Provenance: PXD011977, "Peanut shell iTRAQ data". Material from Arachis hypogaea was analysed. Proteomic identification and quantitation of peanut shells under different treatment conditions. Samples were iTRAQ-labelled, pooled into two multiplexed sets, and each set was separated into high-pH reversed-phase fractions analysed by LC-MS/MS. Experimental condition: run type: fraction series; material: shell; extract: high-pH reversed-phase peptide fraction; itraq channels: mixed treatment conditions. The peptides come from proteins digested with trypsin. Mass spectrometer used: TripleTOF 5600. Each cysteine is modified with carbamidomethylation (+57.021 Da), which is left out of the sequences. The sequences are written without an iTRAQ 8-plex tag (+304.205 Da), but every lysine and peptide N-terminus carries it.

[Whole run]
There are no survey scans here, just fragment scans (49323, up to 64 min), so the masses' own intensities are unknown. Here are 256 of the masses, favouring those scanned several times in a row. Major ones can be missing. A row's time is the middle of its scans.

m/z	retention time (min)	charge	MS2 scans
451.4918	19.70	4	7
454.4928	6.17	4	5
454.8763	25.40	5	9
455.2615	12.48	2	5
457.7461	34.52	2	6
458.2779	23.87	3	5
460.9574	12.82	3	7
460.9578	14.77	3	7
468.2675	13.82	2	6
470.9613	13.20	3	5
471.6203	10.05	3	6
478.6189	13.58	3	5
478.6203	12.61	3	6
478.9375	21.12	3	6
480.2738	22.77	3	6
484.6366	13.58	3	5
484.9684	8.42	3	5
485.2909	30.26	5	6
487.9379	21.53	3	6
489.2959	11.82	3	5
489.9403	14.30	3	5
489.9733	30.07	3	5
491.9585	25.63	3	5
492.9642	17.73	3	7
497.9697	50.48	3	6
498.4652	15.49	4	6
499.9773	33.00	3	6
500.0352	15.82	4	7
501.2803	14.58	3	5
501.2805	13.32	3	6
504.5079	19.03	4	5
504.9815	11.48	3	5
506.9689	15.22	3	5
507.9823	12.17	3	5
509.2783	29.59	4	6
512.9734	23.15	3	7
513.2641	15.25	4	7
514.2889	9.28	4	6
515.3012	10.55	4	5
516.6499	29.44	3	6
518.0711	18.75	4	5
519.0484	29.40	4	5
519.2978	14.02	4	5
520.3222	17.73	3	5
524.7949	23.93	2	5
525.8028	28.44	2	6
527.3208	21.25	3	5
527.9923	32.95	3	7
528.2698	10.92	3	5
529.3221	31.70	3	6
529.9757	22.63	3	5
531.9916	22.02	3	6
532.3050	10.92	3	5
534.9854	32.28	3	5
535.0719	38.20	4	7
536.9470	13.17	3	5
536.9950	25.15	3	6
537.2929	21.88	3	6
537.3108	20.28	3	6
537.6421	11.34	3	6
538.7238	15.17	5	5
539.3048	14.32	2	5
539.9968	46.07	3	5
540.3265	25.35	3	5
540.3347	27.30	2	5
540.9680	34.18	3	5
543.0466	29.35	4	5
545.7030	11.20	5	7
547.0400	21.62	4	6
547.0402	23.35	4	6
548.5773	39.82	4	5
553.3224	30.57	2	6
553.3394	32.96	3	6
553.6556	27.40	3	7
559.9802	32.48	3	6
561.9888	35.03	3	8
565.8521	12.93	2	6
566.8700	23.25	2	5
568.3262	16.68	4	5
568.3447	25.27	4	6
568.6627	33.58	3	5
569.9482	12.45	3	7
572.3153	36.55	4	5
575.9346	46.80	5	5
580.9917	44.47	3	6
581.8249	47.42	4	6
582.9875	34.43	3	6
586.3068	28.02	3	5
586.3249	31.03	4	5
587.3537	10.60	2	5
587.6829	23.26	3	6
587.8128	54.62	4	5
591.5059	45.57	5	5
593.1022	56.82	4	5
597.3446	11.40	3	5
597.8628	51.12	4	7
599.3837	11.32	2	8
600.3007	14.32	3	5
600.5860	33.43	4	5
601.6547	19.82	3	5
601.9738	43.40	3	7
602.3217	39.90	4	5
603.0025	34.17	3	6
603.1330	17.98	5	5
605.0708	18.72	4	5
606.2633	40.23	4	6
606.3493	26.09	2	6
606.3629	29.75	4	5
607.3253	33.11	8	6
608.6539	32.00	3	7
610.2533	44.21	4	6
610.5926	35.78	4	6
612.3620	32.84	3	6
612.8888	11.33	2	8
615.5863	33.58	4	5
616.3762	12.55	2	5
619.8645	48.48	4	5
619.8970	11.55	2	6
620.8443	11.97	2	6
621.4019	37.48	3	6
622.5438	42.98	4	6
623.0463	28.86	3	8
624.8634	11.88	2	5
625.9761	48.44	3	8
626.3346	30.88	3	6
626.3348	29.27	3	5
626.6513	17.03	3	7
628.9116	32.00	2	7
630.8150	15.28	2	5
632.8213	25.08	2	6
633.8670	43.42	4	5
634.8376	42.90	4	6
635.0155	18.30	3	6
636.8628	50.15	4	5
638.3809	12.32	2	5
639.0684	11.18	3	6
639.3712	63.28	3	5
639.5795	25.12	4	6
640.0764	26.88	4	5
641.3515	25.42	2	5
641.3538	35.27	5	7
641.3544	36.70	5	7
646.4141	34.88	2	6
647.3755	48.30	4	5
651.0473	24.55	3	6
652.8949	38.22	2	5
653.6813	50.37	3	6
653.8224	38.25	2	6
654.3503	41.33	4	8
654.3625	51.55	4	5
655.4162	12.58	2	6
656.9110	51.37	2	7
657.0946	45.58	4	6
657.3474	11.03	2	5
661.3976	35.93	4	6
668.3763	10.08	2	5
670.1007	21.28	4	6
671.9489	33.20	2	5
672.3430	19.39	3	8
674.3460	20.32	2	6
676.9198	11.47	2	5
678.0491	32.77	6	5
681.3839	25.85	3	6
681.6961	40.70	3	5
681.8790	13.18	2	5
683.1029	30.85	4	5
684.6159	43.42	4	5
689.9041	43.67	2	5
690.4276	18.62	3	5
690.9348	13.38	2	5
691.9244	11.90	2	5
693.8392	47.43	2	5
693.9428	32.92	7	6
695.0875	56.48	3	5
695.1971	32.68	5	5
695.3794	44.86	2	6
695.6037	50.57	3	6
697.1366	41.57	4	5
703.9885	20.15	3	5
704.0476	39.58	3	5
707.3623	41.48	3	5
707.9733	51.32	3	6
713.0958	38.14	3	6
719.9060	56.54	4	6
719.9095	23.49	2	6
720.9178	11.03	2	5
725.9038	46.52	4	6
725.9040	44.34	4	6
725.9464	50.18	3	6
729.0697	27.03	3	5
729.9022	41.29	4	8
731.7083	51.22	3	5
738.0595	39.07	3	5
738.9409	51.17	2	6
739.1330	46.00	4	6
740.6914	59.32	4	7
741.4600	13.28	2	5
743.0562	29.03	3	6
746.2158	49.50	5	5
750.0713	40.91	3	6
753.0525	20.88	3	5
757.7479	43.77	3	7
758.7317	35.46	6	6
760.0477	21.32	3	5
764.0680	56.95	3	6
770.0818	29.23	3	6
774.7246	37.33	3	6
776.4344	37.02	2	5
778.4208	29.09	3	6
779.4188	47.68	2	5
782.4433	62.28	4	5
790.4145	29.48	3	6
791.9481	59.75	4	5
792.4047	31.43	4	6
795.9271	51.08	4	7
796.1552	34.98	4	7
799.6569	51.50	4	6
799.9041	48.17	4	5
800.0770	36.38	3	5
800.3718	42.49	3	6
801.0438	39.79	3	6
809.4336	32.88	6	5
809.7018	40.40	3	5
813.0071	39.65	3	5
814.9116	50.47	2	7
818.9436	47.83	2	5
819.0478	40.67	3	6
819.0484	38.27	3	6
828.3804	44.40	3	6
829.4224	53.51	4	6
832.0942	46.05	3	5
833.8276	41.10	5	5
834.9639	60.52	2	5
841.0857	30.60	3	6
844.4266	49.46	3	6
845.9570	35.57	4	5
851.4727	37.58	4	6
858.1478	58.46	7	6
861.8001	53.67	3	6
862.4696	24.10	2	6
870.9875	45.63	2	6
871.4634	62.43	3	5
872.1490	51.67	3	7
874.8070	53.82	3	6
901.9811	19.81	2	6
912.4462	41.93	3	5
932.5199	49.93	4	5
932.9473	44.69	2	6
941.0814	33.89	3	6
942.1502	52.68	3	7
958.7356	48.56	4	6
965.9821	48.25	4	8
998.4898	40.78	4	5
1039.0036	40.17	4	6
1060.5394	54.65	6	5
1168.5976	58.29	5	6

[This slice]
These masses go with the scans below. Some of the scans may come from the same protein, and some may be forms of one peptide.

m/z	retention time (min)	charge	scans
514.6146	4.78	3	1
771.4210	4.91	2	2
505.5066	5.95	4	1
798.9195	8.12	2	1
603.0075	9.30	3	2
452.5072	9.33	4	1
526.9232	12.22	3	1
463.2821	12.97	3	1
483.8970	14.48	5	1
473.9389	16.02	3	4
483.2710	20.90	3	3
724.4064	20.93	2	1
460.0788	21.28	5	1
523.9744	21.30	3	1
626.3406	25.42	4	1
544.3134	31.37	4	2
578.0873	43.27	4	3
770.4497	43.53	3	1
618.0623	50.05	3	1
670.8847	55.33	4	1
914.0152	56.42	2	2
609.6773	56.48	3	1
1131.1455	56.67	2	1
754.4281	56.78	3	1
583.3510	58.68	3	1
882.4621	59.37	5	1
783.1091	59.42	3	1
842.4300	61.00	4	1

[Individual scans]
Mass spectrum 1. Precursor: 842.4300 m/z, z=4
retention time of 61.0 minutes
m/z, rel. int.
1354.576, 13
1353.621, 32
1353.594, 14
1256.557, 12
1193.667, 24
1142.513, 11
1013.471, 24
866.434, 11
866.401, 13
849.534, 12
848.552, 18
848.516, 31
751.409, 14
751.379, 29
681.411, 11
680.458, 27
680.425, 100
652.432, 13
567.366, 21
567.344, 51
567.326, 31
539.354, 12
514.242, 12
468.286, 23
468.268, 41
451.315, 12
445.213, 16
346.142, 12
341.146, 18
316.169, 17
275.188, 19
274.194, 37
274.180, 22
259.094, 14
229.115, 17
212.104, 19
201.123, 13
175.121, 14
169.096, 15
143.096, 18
Peak identities:
680.425  b3+
567.344  b2+
468.268  b1+
848.516  b5+
751.379  y6+
1013.471  y8+
1193.667  b8-H2O+
212.104  internal PN
341.146  internal PNE
169.096  internal PA
175.121  y1+
1353.594  y11+
652.432  a3+
866.401  y7+
539.354  a2+
1256.557  y10+
1142.513  y9+
Likeliest peptide: YVLPAFESVFDLNLTPNEFDSFQDVR
ID confidence: highly likely, 90%

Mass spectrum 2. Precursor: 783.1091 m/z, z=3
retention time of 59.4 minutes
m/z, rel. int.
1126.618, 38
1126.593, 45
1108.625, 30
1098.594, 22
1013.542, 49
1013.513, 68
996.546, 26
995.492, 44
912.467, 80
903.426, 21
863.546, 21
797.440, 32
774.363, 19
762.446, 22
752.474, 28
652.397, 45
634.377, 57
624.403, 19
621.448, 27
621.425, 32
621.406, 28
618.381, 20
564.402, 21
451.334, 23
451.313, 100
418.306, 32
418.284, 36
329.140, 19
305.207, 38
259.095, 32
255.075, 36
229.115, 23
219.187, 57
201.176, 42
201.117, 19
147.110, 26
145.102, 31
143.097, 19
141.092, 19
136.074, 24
Peak identities:
451.313  y1+
912.467  b5+
1013.513  b6+
634.377  b3+
1126.593  b7+
995.492  b6-H2O+
797.440  b4+
621.425  y3+
1108.625  y7+
752.474  y4+
136.074  immonium Y
1098.594  a7+
564.402  y2+
Likeliest peptide: LTDYDTLLENIMGLK
ID confidence: almost certain, 99%

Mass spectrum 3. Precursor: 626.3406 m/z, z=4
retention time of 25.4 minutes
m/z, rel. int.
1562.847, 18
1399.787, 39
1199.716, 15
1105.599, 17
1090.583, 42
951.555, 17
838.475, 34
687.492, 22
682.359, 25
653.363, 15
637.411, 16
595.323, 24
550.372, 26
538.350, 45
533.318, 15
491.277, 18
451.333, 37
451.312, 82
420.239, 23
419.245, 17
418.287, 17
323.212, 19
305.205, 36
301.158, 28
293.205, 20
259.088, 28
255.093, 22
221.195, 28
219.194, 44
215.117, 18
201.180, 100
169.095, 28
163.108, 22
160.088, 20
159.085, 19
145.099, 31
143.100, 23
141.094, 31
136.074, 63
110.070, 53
Peak identities:
451.312  y1+
136.074  immonium Y
1399.787  b10+
687.492  b3+
1562.847  b11+
1199.716  b8+
Likeliest peptide: RLLPEQGTAEYEEMVK at M+1
ID confidence: about even, 45%

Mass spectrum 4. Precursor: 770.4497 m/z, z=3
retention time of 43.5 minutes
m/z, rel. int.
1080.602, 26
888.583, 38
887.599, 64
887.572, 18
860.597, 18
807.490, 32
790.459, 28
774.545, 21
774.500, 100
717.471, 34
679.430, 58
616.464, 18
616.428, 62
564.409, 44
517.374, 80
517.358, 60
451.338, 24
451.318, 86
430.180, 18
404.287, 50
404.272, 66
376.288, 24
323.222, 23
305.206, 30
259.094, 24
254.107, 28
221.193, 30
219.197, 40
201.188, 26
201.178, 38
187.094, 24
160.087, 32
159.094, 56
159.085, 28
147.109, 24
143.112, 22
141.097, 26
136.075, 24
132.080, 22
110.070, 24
Peak identities:
774.500  b5+
451.318  y1+
887.599  b6+
616.428  b3+
517.358  b2+
679.430  y3+
159.094  immonium W
404.287  b1+
564.409  y2+
717.471  b4+
807.490  y4+
790.459  y4-NH3+
1080.602  y6+
376.288  a1+
Likeliest peptide: VLVTGLPSSASWQDLK
ID confidence: almost certain, 99%

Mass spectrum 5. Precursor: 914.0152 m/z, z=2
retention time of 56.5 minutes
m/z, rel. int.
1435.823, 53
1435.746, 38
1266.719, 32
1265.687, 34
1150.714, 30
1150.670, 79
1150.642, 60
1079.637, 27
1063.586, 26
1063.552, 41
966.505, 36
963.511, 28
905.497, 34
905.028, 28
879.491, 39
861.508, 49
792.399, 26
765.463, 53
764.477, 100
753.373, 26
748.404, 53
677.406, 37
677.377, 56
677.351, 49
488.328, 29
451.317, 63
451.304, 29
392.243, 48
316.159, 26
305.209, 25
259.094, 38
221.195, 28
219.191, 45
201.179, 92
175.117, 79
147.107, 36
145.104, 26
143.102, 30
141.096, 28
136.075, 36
Peak identities:
764.477  y6+
175.117  y1+
1150.642  y10+
677.377  b4+
748.404  b5+
861.508  b6+
392.243  b1+
1063.552  b8+
879.491  y7+
136.075  immonium Y
905.497  precursor-NH3++
1265.687  y11+
488.328  y4+
Likeliest peptide: SGLDAISDIYSILR
ID confidence: almost certain, 99%

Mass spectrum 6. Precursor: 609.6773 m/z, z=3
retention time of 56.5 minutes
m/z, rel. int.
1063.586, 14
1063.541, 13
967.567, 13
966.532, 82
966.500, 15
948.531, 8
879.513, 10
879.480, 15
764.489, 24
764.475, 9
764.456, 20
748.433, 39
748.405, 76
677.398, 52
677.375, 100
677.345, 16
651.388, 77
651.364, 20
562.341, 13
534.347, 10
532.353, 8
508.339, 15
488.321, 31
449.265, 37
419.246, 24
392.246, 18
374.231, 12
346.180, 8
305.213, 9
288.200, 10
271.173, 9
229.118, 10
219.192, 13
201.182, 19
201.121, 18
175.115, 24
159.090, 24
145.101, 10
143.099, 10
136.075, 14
The same neutral mass as scan 5, at another charge and at about the same time. Shared peaks include that scan's b1+, b4+, b5+, b8+, y4+, y6+ and y7+.
Peak identities:
677.375  b4+
966.532  y8+
651.388  y5+
748.405  b5+
449.265  b2+
488.321  y4+
392.246  b1+
201.121  internal IS
879.480  y7+
136.075  immonium Y
562.341  b3+
1063.541  b8+
374.231  y6-NH3++
288.200  y2+
534.347  a3+
229.118  internal LD
271.173  y2-NH3+
764.475  y6+
305.213  cleaved tag
948.531  b7+
Likeliest peptide: SGLDAISDIYSILR
ID confidence: almost certain, 99%

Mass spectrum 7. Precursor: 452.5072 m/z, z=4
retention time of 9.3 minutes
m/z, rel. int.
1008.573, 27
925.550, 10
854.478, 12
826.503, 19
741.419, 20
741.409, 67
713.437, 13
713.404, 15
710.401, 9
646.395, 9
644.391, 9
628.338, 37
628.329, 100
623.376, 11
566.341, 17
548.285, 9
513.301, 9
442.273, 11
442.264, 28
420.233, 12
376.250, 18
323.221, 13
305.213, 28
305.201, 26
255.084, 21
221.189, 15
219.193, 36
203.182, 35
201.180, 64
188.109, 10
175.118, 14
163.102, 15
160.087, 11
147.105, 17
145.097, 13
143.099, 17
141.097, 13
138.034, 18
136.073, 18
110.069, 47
Peak identities:
110.069  immonium H
628.338  b3+
305.213  cleaved tag
1008.573  b7-H2O+
741.419  b4+
566.341  y2+
442.273  b1+
623.376  y3+
925.550  b6+
513.301  b2+
710.401  y4+
Likeliest peptide: HADLIATASGDK
ID confidence: almost certain, 99%

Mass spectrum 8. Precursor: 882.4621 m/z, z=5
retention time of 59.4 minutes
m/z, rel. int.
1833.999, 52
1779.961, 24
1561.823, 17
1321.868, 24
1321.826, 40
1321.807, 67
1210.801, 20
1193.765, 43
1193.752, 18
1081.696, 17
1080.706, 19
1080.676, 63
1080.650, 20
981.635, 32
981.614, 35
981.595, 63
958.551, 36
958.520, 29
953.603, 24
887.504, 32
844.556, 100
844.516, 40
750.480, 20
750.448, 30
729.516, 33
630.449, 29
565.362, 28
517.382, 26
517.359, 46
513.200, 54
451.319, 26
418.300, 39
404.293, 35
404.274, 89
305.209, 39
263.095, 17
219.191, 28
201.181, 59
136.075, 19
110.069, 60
Peak identities:
844.556  b5+
404.274  b1+
1321.807  b9+
981.595  b6+
1080.676  b7+
110.069  immonium H
1833.999  b14+
517.359  b2+
958.551  y7+
729.516  b4+
887.504  y6+
750.448  y5+
630.449  b3+
565.362  y3+
451.319  y1+
953.603  a6+
1193.752  b8+
1561.823  y12+
Likeliest peptide: VIIVDHVLQPEGNDLFDDTGFAFDMMLLAHNAGGK
ID confidence: highly likely, 90%

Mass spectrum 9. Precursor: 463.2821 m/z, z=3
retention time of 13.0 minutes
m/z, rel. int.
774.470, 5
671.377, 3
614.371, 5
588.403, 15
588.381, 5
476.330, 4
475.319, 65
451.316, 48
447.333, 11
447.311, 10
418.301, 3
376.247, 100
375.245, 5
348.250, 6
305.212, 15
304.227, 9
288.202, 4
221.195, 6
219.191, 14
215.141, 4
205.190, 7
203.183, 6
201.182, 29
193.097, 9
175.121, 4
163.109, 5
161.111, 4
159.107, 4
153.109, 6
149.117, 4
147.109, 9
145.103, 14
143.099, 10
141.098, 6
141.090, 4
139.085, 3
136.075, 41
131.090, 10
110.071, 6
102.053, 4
Peak identities:
376.247  b1+
475.319  b2+
451.316  y1+
136.075  immonium Y
305.212  cleaved tag
588.403  b3+
348.250  a1+
774.470  b5+
614.371  y2+
102.053  immonium E
Likeliest peptide: AVIEGYK
ID confidence: more likely than not, 70%

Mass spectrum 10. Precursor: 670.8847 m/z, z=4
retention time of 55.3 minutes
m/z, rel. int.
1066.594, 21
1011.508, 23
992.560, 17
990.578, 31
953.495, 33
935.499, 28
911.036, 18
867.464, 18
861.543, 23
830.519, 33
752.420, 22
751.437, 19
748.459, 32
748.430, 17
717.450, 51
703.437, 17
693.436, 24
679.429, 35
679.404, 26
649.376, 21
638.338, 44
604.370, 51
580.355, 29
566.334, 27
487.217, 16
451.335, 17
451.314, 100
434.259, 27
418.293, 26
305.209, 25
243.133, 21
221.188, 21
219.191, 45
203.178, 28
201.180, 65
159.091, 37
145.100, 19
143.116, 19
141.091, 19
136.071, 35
Peak identities:
451.314  y1+
748.459  b5+
990.578  b7+
679.404  y3+
305.209  cleaved tag
861.543  b6+
752.420  y11-NH3++
649.376  b4+
Likeliest peptide: SSIGVLELGILN[Deamidated]AQGLMPMK
ID confidence: about even, 55%
Could also be: SSIGVLELGILNAQGLMPMK at M+1 - less likely, 10%; SSIGVLELGILNAQ[Deamidated]GLMPMK - less likely, 5%

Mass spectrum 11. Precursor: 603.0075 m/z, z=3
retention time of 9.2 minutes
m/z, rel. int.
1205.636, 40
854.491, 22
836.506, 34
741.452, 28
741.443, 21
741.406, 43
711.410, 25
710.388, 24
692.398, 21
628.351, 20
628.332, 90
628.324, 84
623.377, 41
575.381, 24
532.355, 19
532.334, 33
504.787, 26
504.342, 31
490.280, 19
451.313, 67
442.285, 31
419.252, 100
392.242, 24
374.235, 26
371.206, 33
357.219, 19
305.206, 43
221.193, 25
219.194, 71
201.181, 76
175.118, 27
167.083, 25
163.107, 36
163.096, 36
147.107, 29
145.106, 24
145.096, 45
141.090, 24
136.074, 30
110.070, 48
Same neutral mass as scan 7, at another charge and at about the same time. Shared peaks include scan 7's b3+, b4+ and y4+.
Peak identities:
628.332  b3+
451.313  y1+
110.070  immonium H
305.206  cleaved tag
741.406  b4+
371.206  b4++
504.787  b7-H2O++
710.388  y4+
854.491  b5+
Likeliest peptide: HADLIATASGDK
ID confidence: almost certain, 99%

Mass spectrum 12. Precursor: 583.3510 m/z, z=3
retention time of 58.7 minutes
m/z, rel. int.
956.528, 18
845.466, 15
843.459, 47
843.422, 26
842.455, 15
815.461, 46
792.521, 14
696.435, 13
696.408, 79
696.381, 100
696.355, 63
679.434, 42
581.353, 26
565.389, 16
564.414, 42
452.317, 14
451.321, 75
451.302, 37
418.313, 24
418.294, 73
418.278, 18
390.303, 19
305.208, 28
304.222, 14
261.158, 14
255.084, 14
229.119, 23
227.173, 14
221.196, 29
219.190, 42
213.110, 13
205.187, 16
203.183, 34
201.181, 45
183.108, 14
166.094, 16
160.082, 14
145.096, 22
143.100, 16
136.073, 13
Peak identities:
696.381  b3+
451.321  y1+
418.294  b1+
843.459  b4+
815.461  a4+
679.434  y3+
581.353  b2+
390.303  a1+
956.528  b5+
792.521  y4+
136.073  immonium Y
Likeliest peptide: IYDFLLDLK
ID confidence: almost certain, 99%

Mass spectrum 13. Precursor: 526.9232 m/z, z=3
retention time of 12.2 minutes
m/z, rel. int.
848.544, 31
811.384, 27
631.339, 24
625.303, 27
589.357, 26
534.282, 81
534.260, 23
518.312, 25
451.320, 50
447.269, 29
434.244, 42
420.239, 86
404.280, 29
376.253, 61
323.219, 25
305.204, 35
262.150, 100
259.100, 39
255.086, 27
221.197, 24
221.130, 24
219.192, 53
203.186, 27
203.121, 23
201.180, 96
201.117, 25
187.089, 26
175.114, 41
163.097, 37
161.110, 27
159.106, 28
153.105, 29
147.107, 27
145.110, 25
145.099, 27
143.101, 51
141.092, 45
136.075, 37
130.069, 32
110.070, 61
Peak identities:
262.150  y2+
420.239  b1+
534.282  b2+
110.070  immonium H
811.384  y6+
625.303  y5+
631.339  b3+
Likeliest peptide: DNPHWTFDSR
ID confidence: almost certain, 99%

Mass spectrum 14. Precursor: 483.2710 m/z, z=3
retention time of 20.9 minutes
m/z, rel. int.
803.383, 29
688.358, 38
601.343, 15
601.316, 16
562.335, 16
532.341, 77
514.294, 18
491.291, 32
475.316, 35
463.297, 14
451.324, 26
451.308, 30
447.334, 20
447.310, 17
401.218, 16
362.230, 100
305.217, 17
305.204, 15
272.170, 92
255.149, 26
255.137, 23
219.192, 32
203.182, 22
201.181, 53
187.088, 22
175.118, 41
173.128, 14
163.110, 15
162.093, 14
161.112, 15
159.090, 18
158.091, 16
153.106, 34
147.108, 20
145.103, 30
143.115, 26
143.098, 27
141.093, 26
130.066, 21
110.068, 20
Peak identities:
362.230  b1+
272.170  y2+
532.341  b3+
175.118  y1+
688.358  y6+
475.316  b2+
803.383  y7+
514.294  y4+
158.091  y1-NH3+
Likeliest peptide: GLGLDSSLEPR
ID confidence: almost certain, 99%

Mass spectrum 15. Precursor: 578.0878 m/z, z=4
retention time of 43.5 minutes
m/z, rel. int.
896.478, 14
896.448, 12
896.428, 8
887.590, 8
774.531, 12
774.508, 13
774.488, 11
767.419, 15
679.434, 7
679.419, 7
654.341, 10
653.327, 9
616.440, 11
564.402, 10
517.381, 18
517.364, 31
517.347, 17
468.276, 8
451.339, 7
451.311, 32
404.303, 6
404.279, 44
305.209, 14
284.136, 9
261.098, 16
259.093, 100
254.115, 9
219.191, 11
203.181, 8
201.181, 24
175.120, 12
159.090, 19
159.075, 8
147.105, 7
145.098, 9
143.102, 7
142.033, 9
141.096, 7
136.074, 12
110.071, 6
Same neutral mass as scan 4, in a different charge state and at about the same time. Shared peaks include scan 4's b1+, b2+, b3+, b5+, b6+, y1+, y2+ and y3+.
Peak identities:
404.279  b1+
451.311  y1+
517.364  b2+
159.090  immonium W
774.508  b5+
616.440  b3+
564.402  y2+
654.341  y9-H2O++
887.590  b6+
679.434  y3+
Likeliest peptide: VLVTGLPSSASWQDLK
ID confidence: almost certain, 99%

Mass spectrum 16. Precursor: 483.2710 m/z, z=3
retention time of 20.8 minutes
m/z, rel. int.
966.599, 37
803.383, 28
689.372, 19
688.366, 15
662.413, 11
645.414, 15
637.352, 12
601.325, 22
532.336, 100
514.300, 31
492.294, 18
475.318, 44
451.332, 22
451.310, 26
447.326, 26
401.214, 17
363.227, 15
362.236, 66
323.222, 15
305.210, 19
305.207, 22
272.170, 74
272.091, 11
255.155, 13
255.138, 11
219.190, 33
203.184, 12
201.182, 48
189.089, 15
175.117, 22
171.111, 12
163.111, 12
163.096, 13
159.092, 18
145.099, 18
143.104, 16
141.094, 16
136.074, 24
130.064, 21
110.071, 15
Same precursor as scan 14 and at about the same time. Recurring here: that scan's b1+, b2+, b3+, y1+, y2+, y4+, y6+ and y7+.
Peak identities:
532.336  b3+
272.170  y2+
362.236  b1+
475.318  b2+
514.300  y4+
803.383  y7+
447.326  a2+
175.117  y1+
601.325  y5+
305.210  cleaved tag
401.214  y3+
645.414  b4+
688.366  y6+
171.111  internal LG
Likeliest peptide: GLGLDSSLEPR
ID confidence: almost certain, 99%

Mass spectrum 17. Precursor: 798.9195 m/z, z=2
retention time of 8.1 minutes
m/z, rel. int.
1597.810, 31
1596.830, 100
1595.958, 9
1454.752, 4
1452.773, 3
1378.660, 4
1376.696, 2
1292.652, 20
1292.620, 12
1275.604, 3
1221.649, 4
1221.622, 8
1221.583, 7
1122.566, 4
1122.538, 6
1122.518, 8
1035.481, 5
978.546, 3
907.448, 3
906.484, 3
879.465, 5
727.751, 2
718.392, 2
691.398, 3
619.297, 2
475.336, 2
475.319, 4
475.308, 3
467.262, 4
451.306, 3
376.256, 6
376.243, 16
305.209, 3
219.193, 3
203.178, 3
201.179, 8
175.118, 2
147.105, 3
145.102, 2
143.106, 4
Peak identities:
1596.830  precursor+
1122.518  y11+
1221.583  y12+
376.256  b1+
1035.481  y10+
879.465  b6+
475.319  b2+
691.398  b4+
718.392  y7+
175.118  y1+
Likeliest peptide: AVSEGMVGQTSAR
ID confidence: highly likely, 90%

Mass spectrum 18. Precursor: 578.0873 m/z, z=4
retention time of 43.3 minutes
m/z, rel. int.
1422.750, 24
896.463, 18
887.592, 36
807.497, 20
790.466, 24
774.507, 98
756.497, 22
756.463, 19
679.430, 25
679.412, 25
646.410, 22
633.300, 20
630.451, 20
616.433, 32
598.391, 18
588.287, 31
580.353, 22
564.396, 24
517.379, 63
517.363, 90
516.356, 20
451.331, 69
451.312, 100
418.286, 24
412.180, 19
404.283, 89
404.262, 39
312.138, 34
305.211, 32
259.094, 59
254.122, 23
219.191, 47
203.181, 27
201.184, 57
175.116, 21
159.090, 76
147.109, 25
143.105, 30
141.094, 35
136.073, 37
The same precursor as scan 15 and at about the same time. The peaks in common include that scan's b1+, b2+, b3+, b5+, b6+, y1+, y2+ and y3+.
Peak identities:
451.312  y1+
774.507  b5+
517.363  b2+
404.283  b1+
159.090  immonium W
887.592  b6+
305.211  cleaved tag
616.433  b3+
679.430  y3+
564.396  y2+
1422.750  y10+
790.466  y4-NH3+
756.497  b5-H2O+
807.497  y4+
Likeliest peptide: VLVTGLPSSASWQDLK
ID confidence: almost certain, 99%

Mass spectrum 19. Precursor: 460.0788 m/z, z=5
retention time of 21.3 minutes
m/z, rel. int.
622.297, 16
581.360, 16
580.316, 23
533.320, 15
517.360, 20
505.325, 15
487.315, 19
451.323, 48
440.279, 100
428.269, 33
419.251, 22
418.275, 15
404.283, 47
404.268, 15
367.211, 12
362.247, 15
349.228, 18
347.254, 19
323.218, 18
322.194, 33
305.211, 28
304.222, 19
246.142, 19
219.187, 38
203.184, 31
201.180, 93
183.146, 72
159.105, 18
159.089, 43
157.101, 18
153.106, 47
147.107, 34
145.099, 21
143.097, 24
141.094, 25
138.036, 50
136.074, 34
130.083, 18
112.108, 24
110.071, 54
Peak identities: no ion series assigned
Likeliest peptide: unassigned

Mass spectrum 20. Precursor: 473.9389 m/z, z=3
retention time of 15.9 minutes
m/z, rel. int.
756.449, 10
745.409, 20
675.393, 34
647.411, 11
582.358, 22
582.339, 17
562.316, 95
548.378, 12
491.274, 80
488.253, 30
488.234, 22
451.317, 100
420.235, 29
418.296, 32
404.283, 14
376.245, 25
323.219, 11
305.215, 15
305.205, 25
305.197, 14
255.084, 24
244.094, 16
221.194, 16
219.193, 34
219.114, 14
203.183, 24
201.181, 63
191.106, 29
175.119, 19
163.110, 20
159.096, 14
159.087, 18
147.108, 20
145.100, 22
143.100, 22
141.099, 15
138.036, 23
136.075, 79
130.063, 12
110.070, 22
Peak identities:
451.317  y1+
562.316  b3+
491.274  b2+
136.075  immonium Y
675.393  b4+
376.245  b1+
582.358  y2+
745.409  y3+
Likeliest peptide: ADAIYMK
ID confidence: almost certain, 99%

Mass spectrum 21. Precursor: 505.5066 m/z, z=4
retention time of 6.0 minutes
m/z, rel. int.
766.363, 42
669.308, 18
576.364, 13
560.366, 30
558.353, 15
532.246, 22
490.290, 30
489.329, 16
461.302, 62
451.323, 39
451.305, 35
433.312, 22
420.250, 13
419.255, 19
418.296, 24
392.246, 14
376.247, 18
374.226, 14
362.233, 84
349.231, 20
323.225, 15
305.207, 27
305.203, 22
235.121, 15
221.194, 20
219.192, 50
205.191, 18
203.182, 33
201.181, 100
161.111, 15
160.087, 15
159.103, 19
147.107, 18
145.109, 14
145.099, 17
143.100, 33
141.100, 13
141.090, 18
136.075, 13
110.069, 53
Peak identities:
362.233  b1+
461.302  b2+
110.069  immonium H
766.363  y8+
560.366  b3+
532.246  y6+
433.312  a2+
669.308  y7+
Likeliest peptide: GVVMNPVDHPHGGGEGR
ID confidence: highly likely, 90%

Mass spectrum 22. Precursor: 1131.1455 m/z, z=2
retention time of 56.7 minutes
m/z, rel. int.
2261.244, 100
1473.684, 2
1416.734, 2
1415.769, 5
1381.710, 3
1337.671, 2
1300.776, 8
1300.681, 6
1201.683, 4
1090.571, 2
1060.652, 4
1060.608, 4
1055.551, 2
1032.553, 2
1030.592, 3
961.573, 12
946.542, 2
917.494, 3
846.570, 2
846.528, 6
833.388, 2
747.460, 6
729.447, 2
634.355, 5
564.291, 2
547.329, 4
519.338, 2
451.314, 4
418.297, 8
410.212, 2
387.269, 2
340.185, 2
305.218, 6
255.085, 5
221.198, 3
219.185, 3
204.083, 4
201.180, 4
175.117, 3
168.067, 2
Peak identities:
418.297  b1+
846.528  b5+
747.460  b4+
1415.769  y15+
547.329  b2+
1060.608  b7+
917.494  y9+
1030.592  y10+
175.117  y1+
729.447  b4-H2O+
519.338  a2+
387.269  y3+
Likeliest peptide: IESLVDVGGGLGGSLSEIVR
ID confidence: highly likely, 90%

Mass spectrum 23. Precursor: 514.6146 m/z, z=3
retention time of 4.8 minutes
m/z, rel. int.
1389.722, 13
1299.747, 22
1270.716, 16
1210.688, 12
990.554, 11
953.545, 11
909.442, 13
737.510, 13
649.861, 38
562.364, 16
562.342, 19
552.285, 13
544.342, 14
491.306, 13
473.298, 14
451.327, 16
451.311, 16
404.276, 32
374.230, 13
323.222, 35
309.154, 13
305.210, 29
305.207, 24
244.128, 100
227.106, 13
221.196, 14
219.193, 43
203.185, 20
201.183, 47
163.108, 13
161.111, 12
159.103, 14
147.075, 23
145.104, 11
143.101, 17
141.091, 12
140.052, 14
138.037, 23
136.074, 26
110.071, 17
Peak identities:
244.128  y2+
649.861  b10++
404.276  b1+
305.210  cleaved tag
147.075  y1+
562.342  b3+
473.298  b2-H2O+
544.342  b3-H2O+
491.306  b2+
227.106  y2-NH3+
309.154  internal PPN
909.442  y8+
990.554  b7+
Likeliest peptide: VSAANSRPPNPQ
ID confidence: almost certain, 99%

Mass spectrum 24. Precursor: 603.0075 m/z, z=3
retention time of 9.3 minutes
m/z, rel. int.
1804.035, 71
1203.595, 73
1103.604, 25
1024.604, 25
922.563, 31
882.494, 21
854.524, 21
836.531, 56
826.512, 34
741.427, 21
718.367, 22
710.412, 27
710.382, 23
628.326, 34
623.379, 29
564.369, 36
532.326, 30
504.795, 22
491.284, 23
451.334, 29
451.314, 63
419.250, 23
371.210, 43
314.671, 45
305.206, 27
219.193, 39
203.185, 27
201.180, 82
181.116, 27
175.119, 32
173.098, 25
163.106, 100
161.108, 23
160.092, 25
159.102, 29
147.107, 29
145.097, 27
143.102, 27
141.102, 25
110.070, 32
The same precursor as scan 11 and at about the same time. The peaks in common include that scan's b3+, b4++ and y1+.
Peak identities:
451.314  y1+
314.671  b3++
371.210  b4++
628.326  b3+
110.070  immonium H
710.412  y4+
504.795  b7-H2O++
741.427  b4+
882.494  y6+
Likeliest peptide: HADLIATASGDK
ID confidence: highly likely, 90%

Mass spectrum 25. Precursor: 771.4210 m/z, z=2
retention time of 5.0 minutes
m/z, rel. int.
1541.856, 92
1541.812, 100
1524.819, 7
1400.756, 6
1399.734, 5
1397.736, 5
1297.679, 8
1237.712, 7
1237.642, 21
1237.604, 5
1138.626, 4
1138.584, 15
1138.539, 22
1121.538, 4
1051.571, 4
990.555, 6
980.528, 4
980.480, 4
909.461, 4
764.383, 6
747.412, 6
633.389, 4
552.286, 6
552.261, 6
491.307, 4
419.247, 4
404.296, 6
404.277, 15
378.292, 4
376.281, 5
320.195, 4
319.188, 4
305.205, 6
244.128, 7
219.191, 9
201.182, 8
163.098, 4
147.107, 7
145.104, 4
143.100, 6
The same neutral mass as scan 23, in a different charge state and at about the same time. Shared peaks include scan 23's b1+, b2+, b7+, y2+ and y8+.
Peak identities:
1541.812  precursor+
1138.539  y11+
404.277  b1+
244.128  y2+
552.286  y5+
747.412  b5+
990.555  b7+
376.281  a1+
909.461  y8+
491.307  b2+
980.480  y9+
633.389  b4+
1121.538  y11-NH3+
Likeliest peptide: VSAANSRPPNPQ
ID confidence: almost certain, 99%

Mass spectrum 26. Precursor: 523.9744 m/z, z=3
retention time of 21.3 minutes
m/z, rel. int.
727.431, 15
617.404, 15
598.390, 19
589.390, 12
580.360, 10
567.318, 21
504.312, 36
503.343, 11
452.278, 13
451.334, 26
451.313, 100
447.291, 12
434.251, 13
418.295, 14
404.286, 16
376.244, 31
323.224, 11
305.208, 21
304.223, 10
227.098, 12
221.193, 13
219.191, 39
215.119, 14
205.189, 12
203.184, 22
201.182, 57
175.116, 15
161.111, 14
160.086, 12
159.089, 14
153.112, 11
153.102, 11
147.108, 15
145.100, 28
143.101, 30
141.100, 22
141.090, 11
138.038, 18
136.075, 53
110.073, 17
Peak identities:
451.313  y1+
504.312  b3+
376.244  b1+
617.404  b4+
727.431  y3+
447.291  b2+
580.360  y2+
Likeliest peptide: AAGLPEFEK
ID confidence: almost certain, 99%

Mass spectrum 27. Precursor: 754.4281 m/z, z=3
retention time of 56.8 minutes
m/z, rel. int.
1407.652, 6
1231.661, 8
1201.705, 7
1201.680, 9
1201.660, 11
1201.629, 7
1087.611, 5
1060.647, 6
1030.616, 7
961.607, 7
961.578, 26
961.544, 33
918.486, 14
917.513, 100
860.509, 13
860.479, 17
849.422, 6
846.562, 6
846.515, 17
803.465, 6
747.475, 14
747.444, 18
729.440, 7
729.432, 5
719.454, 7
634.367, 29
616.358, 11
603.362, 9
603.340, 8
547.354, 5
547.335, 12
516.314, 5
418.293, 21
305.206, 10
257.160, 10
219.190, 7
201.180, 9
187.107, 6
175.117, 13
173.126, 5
The same neutral mass as scan 22, in a different charge state and at about the same time. The peaks in common include scan 22's b1+, b2+, b4+, b5+, y1+ and y9+.
Peak identities:
917.513  y9+
961.544  b6+
634.367  b3+
418.293  b1+
747.444  b4+
860.479  y8+
846.515  b5+
175.117  y1+
547.335  b2+
1201.660  y13+
616.358  b3-H2O+
257.160  y2-NH3+
603.340  y5+
1231.661  b10+
719.454  a4+
729.440  b4-H2O+
803.465  y7+
516.314  y4+
1087.611  y11+
Likeliest peptide: IESLVDVGGGLGGSLSEIVR
ID confidence: almost certain, 99%

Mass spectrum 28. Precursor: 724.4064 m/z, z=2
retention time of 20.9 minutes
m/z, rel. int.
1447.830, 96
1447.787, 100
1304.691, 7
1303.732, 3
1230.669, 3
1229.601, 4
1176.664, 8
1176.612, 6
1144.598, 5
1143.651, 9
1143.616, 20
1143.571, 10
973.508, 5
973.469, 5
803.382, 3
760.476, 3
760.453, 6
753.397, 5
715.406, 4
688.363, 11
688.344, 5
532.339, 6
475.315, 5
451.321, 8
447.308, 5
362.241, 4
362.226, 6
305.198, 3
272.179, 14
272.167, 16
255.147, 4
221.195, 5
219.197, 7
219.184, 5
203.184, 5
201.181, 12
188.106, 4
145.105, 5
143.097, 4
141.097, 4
The same neutral mass as scan 14, in a different charge state and at about the same time. Recurring here: scan 14's b2+, b3+, y2+, y6+ and y7+.
Peak identities:
272.167  y2+
688.363  y6+
1176.664  b9+
760.453  b5+
532.339  b3+
973.508  y9+
475.315  b2+
715.406  precursor-H2O++
362.241  b1+
255.147  y2-NH3+
803.382  y7+
Likeliest peptide: GLGLDSSLEPR
ID confidence: almost certain, 99%

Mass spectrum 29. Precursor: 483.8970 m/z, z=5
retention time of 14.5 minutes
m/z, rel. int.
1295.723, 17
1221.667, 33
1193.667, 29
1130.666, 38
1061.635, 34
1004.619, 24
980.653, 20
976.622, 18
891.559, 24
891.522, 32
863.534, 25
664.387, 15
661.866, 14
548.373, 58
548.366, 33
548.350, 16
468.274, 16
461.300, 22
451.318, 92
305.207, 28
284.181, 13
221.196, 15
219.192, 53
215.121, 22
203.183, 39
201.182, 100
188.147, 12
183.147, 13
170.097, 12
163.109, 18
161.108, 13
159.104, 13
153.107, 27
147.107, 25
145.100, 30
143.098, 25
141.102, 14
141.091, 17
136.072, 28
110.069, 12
Peak identities:
451.318  y1+
548.373  y2+
1061.635  b7+
1221.667  b8+
891.522  b5+
1193.667  a8+
863.534  a5+
1004.619  b6+
980.653  y3+
976.622  a6+
468.274  b1+
661.866  b9++
Likeliest peptide: YGRPLLGCTIKPK
ID confidence: almost certain, 99%

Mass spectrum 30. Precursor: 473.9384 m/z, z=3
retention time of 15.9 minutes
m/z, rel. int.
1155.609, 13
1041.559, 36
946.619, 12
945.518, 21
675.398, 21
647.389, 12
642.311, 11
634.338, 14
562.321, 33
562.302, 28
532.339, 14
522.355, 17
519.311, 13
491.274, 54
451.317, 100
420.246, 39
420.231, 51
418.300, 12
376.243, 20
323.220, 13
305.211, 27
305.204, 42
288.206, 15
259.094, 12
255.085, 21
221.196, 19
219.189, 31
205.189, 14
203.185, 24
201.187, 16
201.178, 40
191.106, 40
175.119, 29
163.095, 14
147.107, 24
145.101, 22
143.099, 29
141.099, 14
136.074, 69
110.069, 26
The same precursor as scan 20 and at about the same time. Shared peaks include scan 20's b1+, b2+, b3+, b4+ and y1+.
Peak identities:
451.317  y1+
136.074  immonium Y
491.274  b2+
562.321  b3+
305.211  cleaved tag
675.398  b4+
376.243  b1+
Likeliest peptide: ADAIYMK
ID confidence: highly likely, 95%

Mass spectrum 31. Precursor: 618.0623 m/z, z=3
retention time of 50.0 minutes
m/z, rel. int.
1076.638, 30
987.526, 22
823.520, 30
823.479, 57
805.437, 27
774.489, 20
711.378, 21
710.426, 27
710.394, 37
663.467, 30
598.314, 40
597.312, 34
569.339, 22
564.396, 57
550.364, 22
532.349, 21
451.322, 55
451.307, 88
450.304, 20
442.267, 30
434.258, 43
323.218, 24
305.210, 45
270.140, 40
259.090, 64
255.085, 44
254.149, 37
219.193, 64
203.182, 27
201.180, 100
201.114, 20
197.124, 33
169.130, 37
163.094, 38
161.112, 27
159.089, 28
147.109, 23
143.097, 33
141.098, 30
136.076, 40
Peak identities:
564.396  y2+
823.479  b4+
451.322  y1+
305.210  cleaved tag
434.258  b1+
136.076  immonium Y
710.394  b3+
254.149  internal PVG
597.312  b2+
1076.638  b7+
663.467  y3+
Likeliest peptide: EYLLPVGIVLK
ID confidence: almost certain, 99%

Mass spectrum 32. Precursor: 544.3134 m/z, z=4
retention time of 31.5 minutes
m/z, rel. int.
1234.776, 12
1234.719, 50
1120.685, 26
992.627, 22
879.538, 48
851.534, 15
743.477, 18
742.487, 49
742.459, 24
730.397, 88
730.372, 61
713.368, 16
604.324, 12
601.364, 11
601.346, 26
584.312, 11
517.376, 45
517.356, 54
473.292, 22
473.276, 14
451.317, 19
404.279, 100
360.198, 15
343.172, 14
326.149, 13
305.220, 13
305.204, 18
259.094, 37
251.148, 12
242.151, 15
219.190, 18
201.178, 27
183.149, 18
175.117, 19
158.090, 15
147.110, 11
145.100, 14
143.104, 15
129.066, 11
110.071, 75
Peak identities:
404.279  b1+
110.071  immonium H
730.372  y6+
517.356  b2+
1234.719  b8+
742.487  b4+
879.538  b5+
1120.685  b7+
601.346  y5+
992.627  b6+
175.117  y1+
713.368  y6-NH3+
158.090  y1-NH3+
242.151  internal LQ
851.534  a5+
360.198  y3+
473.276  y4+
343.172  y3-NH3+
251.148  internal HL
584.312  y5-NH3+
Likeliest peptide: VLPQHLQNPIEQLQGR
ID confidence: almost certain, 99%

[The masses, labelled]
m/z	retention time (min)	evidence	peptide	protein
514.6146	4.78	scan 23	VSAANSRPPNPQ	pyruvate decarboxylase (A0A445DF95)
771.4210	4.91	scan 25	VSAANSRPPNPQ	pyruvate decarboxylase (A0A445DF95)
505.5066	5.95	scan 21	GVVMNPVDHPHGGGEGR	Ribulose bisphosphate carboxylase large chain (A0A445BK17)
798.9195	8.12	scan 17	AVSEGMVGQTSAR	RuvB-like helicase (A0A444YFM1)
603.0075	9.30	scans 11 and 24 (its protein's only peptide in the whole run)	HADLIATASGDK	Uncharacterized protein (A0A445EW89) (rests on one peptide)
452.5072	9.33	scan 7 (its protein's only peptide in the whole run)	HADLIATASGDK	Uncharacterized protein (A0A445EW89) (rests on one peptide)
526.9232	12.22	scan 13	DNPHWTFDSR	Pnlox2
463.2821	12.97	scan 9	AVIEGYK (uncertain)	O-methyltransferase domain-containing protein (A0A444Y6D7), if the peptide is right
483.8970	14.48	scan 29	YGRPLLGCTIKPK	Ribulose bisphosphate carboxylase large chain (A0A445BK17)
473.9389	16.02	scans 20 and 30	ADAIYMK	O-methyltransferase domain-containing protein (A0A444Y6D7)
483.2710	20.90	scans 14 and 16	GLGLDSSLEPR	RuvB-like helicase (A0A444YFM1)
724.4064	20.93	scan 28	GLGLDSSLEPR	RuvB-like helicase (A0A444YFM1)
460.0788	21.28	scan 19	not assigned	-
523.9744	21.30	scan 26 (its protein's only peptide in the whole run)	AAGLPEFEK	ABC transporter I family member (A0A444XJF3) (rests on one peptide)
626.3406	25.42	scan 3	RLLPEQGTAEYEEMVK at M+1 (only a guess)	Pnlox2, if the peptide is right
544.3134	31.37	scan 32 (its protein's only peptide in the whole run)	VLPQHLQNPIEQLQGR	SAM domain-containing protein (A0A444X4N2) (rests on one peptide)
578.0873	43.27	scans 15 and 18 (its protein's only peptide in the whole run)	VLVTGLPSSASWQDLK	RRM domain-containing protein (A0A445CMI3) (rests on one peptide)
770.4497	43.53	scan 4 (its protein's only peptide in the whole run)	VLVTGLPSSASWQDLK	RRM domain-containing protein (A0A445CMI3) (rests on one peptide)
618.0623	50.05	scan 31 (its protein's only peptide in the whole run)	EYLLPVGIVLK	DNA-directed RNA polymerase subunit beta (A0A444XZA3) (rests on one peptide)
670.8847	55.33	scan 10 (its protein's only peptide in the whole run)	SSIGVLELGILN[Deamidated]AQGLMPMK (uncertain)	C2 domain-containing protein (A0A445ECN7), if the peptide is right (rests on one peptide)
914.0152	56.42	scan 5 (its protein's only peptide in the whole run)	SGLDAISDIYSILR	DNA replication licensing factor MCM7 (A0A445CMT0) (rests on one peptide)
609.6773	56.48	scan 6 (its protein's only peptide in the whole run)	SGLDAISDIYSILR	DNA replication licensing factor MCM7 (A0A445CMT0) (rests on one peptide)
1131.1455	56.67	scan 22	IESLVDVGGGLGGSLSEIVR	O-methyltransferase domain-containing protein (A0A444Y6D7)
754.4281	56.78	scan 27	IESLVDVGGGLGGSLSEIVR	O-methyltransferase domain-containing protein (A0A444Y6D7)
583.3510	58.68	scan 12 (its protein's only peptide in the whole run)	IYDFLLDLK	glutathione transferase (A0A445A3Q0) (rests on one peptide)
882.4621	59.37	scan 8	VIIVDHVLQPEGNDLFDDTGFAFDMMLLAHNAGGK	O-methyltransferase domain-containing protein (A0A444Y6D7)
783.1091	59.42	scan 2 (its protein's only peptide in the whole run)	LTDYDTLLENIMGLK	CYTH domain-containing protein (A0A445AZ07) (rests on one peptide)
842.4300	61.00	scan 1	YVLPAFESVFDLNLTPNEFDSFQDVR	Pnlox2

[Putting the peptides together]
- Scans 1 and 13: 2 peptides of Lipoxygenase (Pnlox2, Q4JME7). These scans cover residues 291-316 and 793-802 of its 863 residues. Scan 3 may belong here too.
- Scans 8, 20, 22, 27 and 30: 3 peptides of O-methyltransferase domain-containing protein (Ahy_B08g093550, A0A444Y6D7). These scans cover residues 274-293, 332-338 and 366-400 of its 436 residues. Scan 9 may belong here too.
- Scans 14, 16, 17 and 28: 2 peptides of RuvB-like helicase (Ahy_B07g088865, A0A444YFM1). These scans cover residues 26-49 of its 465 residues.
- Scans 21 and 29: 2 peptides of Ribulose bisphosphate carboxylase large chain (Ahy_A09g044407, A0A445BK17). These scans cover residues 129-141 and 441-457 of its 495 residues.